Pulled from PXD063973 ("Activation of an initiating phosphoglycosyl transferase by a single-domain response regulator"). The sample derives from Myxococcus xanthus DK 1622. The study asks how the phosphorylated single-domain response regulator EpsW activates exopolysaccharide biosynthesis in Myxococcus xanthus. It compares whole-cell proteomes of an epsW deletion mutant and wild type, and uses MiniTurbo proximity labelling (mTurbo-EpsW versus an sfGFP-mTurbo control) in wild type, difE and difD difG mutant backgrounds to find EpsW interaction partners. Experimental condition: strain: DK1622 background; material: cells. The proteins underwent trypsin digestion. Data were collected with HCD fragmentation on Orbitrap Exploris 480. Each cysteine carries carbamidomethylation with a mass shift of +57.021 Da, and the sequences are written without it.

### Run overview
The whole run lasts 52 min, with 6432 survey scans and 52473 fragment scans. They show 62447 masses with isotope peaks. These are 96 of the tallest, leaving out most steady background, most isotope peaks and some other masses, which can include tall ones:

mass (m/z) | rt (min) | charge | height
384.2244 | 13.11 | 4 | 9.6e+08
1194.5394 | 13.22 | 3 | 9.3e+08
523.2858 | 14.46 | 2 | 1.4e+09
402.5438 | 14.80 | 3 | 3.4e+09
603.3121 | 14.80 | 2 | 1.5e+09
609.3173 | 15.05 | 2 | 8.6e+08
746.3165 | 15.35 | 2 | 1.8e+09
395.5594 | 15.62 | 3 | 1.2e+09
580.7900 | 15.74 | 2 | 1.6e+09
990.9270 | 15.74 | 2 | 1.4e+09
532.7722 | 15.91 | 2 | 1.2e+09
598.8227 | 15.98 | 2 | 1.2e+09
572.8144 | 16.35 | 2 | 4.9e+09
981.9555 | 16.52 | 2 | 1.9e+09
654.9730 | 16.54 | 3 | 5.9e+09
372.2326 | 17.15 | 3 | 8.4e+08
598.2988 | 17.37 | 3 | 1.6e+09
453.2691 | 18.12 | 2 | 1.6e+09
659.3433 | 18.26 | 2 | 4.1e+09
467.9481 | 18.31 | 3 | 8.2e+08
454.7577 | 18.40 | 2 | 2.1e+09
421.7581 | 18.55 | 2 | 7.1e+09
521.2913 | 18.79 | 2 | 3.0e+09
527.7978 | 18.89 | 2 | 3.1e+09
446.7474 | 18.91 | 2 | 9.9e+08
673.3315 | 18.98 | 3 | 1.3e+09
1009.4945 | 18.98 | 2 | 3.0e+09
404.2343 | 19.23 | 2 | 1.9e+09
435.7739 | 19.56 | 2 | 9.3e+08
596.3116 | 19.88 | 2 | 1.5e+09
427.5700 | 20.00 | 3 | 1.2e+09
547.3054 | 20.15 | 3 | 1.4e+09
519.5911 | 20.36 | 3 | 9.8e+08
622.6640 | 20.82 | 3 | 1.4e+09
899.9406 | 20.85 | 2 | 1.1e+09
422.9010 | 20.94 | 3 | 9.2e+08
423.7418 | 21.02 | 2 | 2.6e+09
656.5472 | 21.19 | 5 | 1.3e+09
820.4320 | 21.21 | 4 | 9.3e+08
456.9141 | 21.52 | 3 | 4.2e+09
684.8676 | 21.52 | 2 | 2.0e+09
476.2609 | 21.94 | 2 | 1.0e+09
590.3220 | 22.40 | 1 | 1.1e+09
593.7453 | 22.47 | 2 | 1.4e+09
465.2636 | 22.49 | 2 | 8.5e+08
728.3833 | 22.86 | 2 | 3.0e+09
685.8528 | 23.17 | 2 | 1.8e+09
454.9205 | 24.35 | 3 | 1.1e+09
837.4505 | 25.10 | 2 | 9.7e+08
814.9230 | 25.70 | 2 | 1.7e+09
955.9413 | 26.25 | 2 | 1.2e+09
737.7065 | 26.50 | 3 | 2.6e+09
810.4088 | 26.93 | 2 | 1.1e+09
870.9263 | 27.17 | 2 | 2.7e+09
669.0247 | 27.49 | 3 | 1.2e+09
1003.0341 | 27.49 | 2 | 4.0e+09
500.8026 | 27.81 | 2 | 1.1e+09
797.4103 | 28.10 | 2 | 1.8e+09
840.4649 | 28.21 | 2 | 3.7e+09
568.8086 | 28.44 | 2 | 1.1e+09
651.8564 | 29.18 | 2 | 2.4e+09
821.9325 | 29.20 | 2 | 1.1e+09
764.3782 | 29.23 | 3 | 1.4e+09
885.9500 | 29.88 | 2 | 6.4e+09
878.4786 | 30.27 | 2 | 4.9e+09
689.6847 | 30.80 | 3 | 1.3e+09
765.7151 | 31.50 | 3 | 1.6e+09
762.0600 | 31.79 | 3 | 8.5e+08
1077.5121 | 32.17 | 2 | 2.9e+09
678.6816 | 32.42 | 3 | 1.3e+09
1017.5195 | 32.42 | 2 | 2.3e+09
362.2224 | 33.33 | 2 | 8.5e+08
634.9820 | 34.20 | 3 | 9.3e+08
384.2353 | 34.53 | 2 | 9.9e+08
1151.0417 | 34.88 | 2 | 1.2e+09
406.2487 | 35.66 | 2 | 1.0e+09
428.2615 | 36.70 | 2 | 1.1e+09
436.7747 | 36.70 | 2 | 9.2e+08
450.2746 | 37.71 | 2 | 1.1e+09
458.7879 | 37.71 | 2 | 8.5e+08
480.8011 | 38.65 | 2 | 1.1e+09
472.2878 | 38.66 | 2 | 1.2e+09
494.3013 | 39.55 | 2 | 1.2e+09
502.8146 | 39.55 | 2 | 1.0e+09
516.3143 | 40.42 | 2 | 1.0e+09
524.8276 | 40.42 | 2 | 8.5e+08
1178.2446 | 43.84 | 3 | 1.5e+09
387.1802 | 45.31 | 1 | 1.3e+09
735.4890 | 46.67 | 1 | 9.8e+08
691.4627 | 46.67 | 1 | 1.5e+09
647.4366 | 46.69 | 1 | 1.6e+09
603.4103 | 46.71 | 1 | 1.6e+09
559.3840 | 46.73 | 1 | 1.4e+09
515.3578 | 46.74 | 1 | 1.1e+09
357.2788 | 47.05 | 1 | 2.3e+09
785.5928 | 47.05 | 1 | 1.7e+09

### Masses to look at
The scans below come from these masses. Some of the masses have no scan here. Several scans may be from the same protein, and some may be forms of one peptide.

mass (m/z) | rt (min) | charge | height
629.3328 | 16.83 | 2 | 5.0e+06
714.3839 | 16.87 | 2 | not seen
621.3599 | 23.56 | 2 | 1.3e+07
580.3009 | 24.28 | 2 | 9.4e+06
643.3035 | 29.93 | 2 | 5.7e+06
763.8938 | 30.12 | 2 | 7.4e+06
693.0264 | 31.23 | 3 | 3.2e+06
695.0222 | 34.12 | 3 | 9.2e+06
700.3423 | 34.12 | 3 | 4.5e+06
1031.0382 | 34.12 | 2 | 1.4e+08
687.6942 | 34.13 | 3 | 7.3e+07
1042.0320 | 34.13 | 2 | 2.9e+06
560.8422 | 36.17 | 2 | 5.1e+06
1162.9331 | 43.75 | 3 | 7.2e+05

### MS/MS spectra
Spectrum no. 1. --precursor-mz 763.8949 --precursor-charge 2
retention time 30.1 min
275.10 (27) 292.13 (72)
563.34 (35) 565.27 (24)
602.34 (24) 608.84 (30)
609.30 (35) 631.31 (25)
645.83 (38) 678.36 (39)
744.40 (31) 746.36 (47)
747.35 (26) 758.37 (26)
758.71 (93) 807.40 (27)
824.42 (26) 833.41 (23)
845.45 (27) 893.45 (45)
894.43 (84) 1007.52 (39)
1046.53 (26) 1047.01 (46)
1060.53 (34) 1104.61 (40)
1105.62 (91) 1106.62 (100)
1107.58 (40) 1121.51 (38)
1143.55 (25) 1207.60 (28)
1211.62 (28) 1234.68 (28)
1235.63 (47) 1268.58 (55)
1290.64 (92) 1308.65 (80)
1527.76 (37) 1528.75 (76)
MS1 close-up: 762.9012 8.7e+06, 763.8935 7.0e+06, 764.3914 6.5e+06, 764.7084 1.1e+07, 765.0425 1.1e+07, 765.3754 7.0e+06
Peptide call: LKMEELTGGTFTIS
Conf.: strong
Lower-ranked matches: nothing close
What each peak is: 1290.64 = b12-H2O; 1308.65 = b12; 645.83 = b12-H2O^2; 1060.53 = b10; 744.40 = b6; 1207.60 = b11; 845.45 = b7; 631.31 = b5

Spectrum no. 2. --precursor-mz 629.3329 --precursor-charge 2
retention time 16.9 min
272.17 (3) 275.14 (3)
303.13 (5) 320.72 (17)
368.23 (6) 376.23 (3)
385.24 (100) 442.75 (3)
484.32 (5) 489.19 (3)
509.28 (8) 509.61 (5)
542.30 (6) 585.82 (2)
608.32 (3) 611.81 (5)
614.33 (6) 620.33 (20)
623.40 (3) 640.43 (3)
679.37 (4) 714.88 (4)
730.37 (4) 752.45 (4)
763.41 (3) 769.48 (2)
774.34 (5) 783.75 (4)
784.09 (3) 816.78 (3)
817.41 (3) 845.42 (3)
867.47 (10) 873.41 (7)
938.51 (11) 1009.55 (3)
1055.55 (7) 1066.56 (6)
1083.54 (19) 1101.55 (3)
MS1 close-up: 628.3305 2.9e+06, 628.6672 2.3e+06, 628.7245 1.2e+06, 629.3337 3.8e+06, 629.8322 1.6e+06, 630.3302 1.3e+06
Peptide call: SSGAADERVPLR
Conf.: very strong
Lower-ranked matches: nothing close
What each peak is: 385.24 = y6^2; 620.33 = precursor-H2O^2; 1083.54 = b11; 938.51 = y8-NH3; 867.47 = y7-NH3; 1055.55 = a11; 873.41 = b9; 542.30 = y10^2; 368.23 = y3-NH3; 1066.56 = y10-NH3; 484.32 = y4; 303.13 = b4; 774.34 = b8; 752.45 = y6-NH3; 275.14 = a4; 1009.55 = y9-NH3; 442.75 = y7^2; 845.42 = a9; 623.40 = y5-NH3; 640.43 = y5; 376.23 = y6-H2O^2; 489.19 = b6; 585.82 = y11^2; 769.48 = y6

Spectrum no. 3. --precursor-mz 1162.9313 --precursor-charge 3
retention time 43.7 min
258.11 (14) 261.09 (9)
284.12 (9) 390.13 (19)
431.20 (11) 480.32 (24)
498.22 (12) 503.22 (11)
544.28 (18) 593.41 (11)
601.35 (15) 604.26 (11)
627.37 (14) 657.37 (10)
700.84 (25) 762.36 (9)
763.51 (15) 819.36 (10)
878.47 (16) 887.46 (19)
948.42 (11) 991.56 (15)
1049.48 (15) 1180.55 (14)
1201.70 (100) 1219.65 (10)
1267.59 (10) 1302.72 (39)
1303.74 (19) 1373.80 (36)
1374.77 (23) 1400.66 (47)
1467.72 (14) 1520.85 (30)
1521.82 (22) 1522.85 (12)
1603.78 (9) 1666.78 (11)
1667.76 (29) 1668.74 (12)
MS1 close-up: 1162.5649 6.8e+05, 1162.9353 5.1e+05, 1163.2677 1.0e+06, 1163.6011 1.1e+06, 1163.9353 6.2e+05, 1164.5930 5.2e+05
Peptide call: MEELTGGTFTISSLGQSGGLFATPIINHPEVGIL
Conf.: strong
Lower-ranked matches: nothing close
What each peak is: 1201.70 = y11; 1302.72 = y12; 1373.80 = y13; 1520.85 = y14; 390.13 = b3; 878.47 = y8; 1049.48 = b10-H2O; 601.35 = y11^2; 991.56 = y9; 1180.55 = b11; 627.37 = y6; 1467.72 = b14; 503.22 = b4; 604.26 = b5; 948.42 = b9-H2O; 1267.59 = b12; 819.36 = b8; 261.09 = b2

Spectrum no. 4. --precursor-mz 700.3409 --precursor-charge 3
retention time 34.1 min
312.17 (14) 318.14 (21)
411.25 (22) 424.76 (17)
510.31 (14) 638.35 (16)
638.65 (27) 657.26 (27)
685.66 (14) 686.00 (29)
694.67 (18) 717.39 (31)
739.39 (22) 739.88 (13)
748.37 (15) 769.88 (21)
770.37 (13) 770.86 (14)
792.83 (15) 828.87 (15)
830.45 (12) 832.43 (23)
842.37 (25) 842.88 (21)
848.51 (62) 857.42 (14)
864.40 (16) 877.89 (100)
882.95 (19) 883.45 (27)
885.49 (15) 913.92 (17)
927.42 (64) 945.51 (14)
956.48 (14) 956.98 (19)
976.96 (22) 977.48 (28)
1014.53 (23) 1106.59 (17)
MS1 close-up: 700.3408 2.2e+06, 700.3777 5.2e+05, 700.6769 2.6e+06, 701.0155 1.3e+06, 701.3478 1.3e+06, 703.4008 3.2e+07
Peptide call: GEFNIGMAAATPDGLTVAVVK and a calcium ion in place of two protons (+37.947 Da), position not fixed by the fragments
Conf.: very weak
Lower-ranked matches: nothing close
What each peak is: 883.45 = y18^2; 769.88 = y16^2; 956.98 = y19^2; 694.67 = precursor-NH3^3

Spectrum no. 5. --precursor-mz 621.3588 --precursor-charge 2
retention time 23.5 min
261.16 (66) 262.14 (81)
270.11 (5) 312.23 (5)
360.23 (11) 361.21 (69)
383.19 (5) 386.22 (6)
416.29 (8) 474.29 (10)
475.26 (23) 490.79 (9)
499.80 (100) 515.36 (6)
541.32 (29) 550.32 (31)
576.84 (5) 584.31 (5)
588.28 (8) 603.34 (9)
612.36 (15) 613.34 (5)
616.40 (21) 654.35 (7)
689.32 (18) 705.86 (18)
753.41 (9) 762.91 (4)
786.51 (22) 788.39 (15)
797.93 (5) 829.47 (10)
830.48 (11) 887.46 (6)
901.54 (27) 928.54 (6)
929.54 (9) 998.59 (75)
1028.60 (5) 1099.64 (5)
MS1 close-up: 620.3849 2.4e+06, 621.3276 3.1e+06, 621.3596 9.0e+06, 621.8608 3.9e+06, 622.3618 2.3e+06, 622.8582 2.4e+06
Peptide call: AATPDGLTVAVVK
Conf.: very strong
Lower-ranked matches: nothing close
What each peak is: 499.80 = y10^2; 998.59 = y10; 550.32 = y11^2; 541.32 = y11-H2O^2; 901.54 = y9; 786.51 = y8; 616.40 = y6; 612.36 = precursor-H2O^2; 490.79 = y10-H2O^2; 416.29 = y4; 515.36 = y5; 270.11 = internal PDG; 383.19 = internal PDGL; 576.84 = y12-H2O^2; 1099.64 = y11

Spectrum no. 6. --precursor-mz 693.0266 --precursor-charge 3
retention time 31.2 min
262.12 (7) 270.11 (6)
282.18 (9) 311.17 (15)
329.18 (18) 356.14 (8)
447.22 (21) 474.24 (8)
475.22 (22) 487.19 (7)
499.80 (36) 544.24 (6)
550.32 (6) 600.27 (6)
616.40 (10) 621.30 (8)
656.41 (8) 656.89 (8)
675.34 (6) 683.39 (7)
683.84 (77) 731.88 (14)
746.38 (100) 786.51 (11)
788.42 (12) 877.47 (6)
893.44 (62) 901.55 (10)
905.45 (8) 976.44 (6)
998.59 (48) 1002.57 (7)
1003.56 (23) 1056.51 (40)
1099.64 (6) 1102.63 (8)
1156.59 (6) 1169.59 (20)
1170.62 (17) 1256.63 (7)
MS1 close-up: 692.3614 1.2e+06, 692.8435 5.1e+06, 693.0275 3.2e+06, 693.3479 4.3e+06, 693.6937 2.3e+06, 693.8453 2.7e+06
Against scan 5, this peptide measures about 835.35 Da heavier. Shared peaks include scan 5's y6, y8, y9, y10, y10^2, y11 and y11^2.
Peptide call: GEFNIGM[Oxidation]AAATPDGLTVAVVK
Conf.: weak
Lower-ranked matches: GEYNIGMAAATPDGLTVAVVK [very weak]
What each peak is (top candidate): 998.59 = y10; 499.80 = y10^2; 786.51 = y8; 901.55 = y9; 616.40 = y6; 656.89 = y14^2; 550.32 = y11^2; 600.27 = b6-H2O; 544.24 = b5-NH3; 1099.64 = y11; 270.11 = internal PDG
Another precursor seems to contribute: QSLYFPEEMLK, charge 2, m/z 692.84; its peaks: 329.18 = b3; 746.38 = y6; 893.44 = y7; 1056.51 = y8; 1169.59 = y9; 1256.63 = y10

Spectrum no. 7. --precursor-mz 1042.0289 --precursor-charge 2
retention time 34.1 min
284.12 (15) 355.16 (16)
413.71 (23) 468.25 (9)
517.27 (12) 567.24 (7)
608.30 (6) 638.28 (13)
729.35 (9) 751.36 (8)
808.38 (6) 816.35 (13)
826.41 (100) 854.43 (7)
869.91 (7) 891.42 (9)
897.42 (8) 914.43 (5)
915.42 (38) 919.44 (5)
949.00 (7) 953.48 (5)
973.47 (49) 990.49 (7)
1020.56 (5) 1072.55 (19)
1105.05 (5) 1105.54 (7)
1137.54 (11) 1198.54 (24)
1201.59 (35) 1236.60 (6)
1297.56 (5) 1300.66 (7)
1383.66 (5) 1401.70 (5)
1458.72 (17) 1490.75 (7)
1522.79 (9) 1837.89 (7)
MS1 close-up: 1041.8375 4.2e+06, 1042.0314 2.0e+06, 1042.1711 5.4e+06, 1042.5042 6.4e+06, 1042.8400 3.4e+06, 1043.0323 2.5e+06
Peptide call: GEFNIGMAAATPDGLTVAVVK with a sodium ion in place of a proton (+21.982 Da) (unlocalised)
Conf.: weak
Lower-ranked matches: nothing close
What each peak is: 1522.79 = y16; 891.42 = b9; 949.00 = y19^2; 1837.89 = b19; 1297.56 = b13; 1020.56 = y10

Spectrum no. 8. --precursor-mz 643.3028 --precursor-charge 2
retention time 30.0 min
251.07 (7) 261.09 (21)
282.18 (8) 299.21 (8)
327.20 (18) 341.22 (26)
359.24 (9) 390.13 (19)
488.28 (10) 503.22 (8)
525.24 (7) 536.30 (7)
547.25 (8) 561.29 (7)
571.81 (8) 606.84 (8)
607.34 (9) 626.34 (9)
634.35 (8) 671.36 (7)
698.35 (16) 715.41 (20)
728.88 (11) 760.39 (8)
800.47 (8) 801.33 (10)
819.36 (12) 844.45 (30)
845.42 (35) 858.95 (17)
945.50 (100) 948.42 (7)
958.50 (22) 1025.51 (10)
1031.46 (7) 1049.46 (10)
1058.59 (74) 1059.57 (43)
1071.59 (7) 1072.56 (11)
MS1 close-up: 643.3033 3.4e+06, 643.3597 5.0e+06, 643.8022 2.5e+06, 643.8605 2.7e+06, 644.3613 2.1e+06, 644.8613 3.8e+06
Compared with scan 1, the neutral mass is about 241.18 Da lighter. Moved by the same mass: scan 1's b5 to 390.13 (b3 here), b6 to 503.22 (b4 here), b10 to 819.36 (b8 here).
Peptide call: MEELTGGTFTIS
Conf.: moderate
Lower-ranked matches: nothing close
What each peak is: 261.09 = b2; 390.13 = b3; 819.36 = b8; 1049.46 = b10-H2O; 1025.51 = y10; 503.22 = b4; 948.42 = b9-H2O

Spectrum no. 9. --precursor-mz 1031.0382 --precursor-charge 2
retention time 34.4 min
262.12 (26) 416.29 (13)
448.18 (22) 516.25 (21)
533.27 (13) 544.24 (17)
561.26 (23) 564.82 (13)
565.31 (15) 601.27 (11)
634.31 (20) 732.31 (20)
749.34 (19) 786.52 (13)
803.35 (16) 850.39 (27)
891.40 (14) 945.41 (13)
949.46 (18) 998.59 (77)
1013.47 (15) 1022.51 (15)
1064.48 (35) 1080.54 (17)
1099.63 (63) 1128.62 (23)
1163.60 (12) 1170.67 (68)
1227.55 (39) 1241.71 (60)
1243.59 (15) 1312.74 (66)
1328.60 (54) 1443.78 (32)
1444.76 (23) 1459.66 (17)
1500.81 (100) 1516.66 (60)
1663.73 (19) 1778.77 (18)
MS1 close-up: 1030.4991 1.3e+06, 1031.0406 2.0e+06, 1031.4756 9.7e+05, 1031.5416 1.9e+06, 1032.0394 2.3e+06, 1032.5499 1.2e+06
Against scan 5, this peptide measures about 819.36 Da heavier. The peaks in common include that scan's y4, y8, y10 and y11.
Peptide call: GEFNIGMAAATPDGLTVAVVK
Conf.: very strong
Lower-ranked matches: nothing close
What each peak is: 1500.81 = y16; 998.59 = y10; 1170.67 = y12; 1312.74 = y14; 1099.63 = y11; 1241.71 = y13; 1443.78 = y15; 262.12 = internal FN; 561.26 = b5; 448.18 = b4; 732.31 = b7-NH3; 749.34 = b7; 544.24 = b5-NH3; 803.35 = b8-NH3; 1022.51 = precursor-NH3^2; 891.40 = b9; 786.52 = y8; 416.29 = y4; 533.27 = a5; 945.41 = b10-NH3; 601.27 = b6-NH3
Another precursor seems to contribute: GILDFGMTYDVTDATTGER, charge 2, m/z 1031.48; its peaks: 634.31 = y6; 850.39 = y8; 949.46 = y9; 1064.48 = y10; 1227.55 = y11; 1328.60 = y12; 1516.66 = y14; 1663.73 = y15

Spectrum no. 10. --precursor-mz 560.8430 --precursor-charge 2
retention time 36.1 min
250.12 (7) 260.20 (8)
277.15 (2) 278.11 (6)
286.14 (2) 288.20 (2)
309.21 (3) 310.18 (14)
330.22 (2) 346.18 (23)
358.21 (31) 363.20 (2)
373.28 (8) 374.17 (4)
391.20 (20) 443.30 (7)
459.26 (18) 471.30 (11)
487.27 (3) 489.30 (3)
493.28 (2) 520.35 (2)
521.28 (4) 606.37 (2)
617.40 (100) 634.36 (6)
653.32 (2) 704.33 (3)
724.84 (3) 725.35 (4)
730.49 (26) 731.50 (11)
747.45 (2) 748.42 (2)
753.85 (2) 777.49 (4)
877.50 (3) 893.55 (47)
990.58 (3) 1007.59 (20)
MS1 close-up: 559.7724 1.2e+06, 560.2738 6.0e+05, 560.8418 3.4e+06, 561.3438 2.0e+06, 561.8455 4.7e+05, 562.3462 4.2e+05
Peptide call: LNYLPFIIK
Conf.: very strong
Lower-ranked matches: nothing close
What each peak is: 617.40 = y5; 893.55 = y7; 358.21 = internal LPF; 730.49 = y6; 1007.59 = y8; 391.20 = b3; 471.30 = internal LPFI; 260.20 = y2; 373.28 = y3; 250.12 = internal NY-CO; 278.11 = internal NY; 521.28 = internal YLPF; 374.17 = b3-NH3; 990.58 = y8-NH3; 309.21 = y5^2; 520.35 = y4; 277.15 = internal YL; 363.20 = a3

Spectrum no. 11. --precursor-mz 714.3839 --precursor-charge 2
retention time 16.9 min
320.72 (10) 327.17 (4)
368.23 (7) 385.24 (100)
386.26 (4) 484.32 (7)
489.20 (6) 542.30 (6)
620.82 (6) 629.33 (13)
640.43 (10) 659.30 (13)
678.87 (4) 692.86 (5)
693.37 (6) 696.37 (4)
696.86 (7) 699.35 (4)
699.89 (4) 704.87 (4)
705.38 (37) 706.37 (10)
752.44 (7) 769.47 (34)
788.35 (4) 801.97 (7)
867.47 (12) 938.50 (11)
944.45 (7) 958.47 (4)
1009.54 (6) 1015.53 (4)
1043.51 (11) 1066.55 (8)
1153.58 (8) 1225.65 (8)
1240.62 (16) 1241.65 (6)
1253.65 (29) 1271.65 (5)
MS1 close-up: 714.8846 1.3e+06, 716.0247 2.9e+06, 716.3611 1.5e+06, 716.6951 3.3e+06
Against scan 2, this peptide measures about 170.10 Da heavier. Shared peaks include scan 2's y4, y5, y6 and y10^2. Shifted by that mass: that scan's b6 to 659.30 (b8 here), b8 to 944.45 (b10 here), b9 to 1043.51 (b11 here), b11 to 1253.65 (b13 here).
Peptide call: AVSSGAADERVPLR
Conf.: very strong
Lower-ranked matches: nothing close
What each peak is: 705.38 = precursor-H2O^2; 769.47 = y6; 1253.65 = b13; 1240.62 = y12-NH3; 629.33 = y12^2; 659.30 = b8; 867.47 = y7-NH3; 1043.51 = b11; 938.50 = y8-NH3; 640.43 = y5; 1225.65 = a13; 368.23 = y3-NH3; 484.32 = y4; 944.45 = b10; 752.44 = y6-NH3; 542.30 = y10^2; 1009.54 = y9-NH3; 620.82 = y12-NH3^2; 788.35 = b9; 327.17 = b4-H2O; 678.87 = y13^2

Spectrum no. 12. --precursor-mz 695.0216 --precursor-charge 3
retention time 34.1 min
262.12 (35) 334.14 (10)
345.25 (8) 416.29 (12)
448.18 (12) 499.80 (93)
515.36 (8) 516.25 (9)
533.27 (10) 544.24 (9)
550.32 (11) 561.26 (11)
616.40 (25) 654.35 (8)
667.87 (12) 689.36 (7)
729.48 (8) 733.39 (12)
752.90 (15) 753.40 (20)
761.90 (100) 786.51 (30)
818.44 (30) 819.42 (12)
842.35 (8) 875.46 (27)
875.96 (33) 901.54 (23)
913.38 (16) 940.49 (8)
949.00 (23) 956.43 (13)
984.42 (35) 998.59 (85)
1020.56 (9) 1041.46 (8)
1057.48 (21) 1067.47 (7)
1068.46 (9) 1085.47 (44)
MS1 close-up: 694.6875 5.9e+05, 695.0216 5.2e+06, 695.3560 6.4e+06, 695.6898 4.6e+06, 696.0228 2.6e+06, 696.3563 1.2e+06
Peptide call: unassigned

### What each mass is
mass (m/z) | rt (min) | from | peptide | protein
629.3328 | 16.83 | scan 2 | SSGAADERVPLR | Dihydrolipoamide acetyltransferase component of pyruvate dehydrogenase complex (Q1D4N1)
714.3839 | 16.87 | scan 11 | AVSSGAADERVPLR | Dihydrolipoamide acetyltransferase component of pyruvate dehydrogenase complex (Q1D4N1)
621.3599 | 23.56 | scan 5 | AATPDGLTVAVVK | Dihydrolipoamide acetyltransferase component of pyruvate dehydrogenase complex (Q1D4N1)
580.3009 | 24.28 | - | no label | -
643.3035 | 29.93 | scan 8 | MEELTGGTFTIS (uncertain) | Dihydrolipoamide acetyltransferase component of pyruvate dehydrogenase complex (Q1D4N1), if the peptide is right
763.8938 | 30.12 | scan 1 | LKMEELTGGTFTIS | Dihydrolipoamide acetyltransferase component of pyruvate dehydrogenase complex (Q1D4N1)
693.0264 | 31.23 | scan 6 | GEFNIGM[Oxidation]AAATPDGLTVAVVK (uncertain) | Dihydrolipoamide acetyltransferase component of pyruvate dehydrogenase complex (Q1D4N1), if the peptide is right
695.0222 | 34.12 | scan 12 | no label | -
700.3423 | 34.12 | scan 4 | GEFNIGMAAATPDGLTVAVVK plus a calcium ion in place of two protons (+37.947 Da), site not determined (only a guess) | Dihydrolipoamide acetyltransferase component of pyruvate dehydrogenase complex (Q1D4N1), if the peptide is right
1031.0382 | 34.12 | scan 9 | GEFNIGMAAATPDGLTVAVVK | Dihydrolipoamide acetyltransferase component of pyruvate dehydrogenase complex (Q1D4N1)
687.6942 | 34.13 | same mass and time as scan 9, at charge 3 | GEFNIGMAAATPDGLTVAVVK | Dihydrolipoamide acetyltransferase component of pyruvate dehydrogenase complex (Q1D4N1)
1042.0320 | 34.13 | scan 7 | GEFNIGMAAATPDGLTVAVVK, carrying a sodium ion in place of a proton (+21.982 Da) at an undetermined site (only a guess) | Dihydrolipoamide acetyltransferase component of pyruvate dehydrogenase complex (Q1D4N1), if the peptide is right
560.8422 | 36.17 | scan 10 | LNYLPFIIK | Dihydrolipoamide acetyltransferase component of pyruvate dehydrogenase complex (Q1D4N1)
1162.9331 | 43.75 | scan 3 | MEELTGGTFTISSLGQSGGLFATPIINHPEVGIL | Dihydrolipoamide acetyltransferase component of pyruvate dehydrogenase complex (Q1D4N1)

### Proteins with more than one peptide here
- Scans 1, 2, 3, 5, 9, 10 and 11: 7 peptides of Dihydrolipoamide acetyltransferase component of pyruvate dehydrogenase complex (MXAN_4217, Q1D4N1). These scans cover residues 176-189, 240-248, 275-295 and 321-356 of its 416 residues. Scans 4, 6, 7 and 8 may belong here too.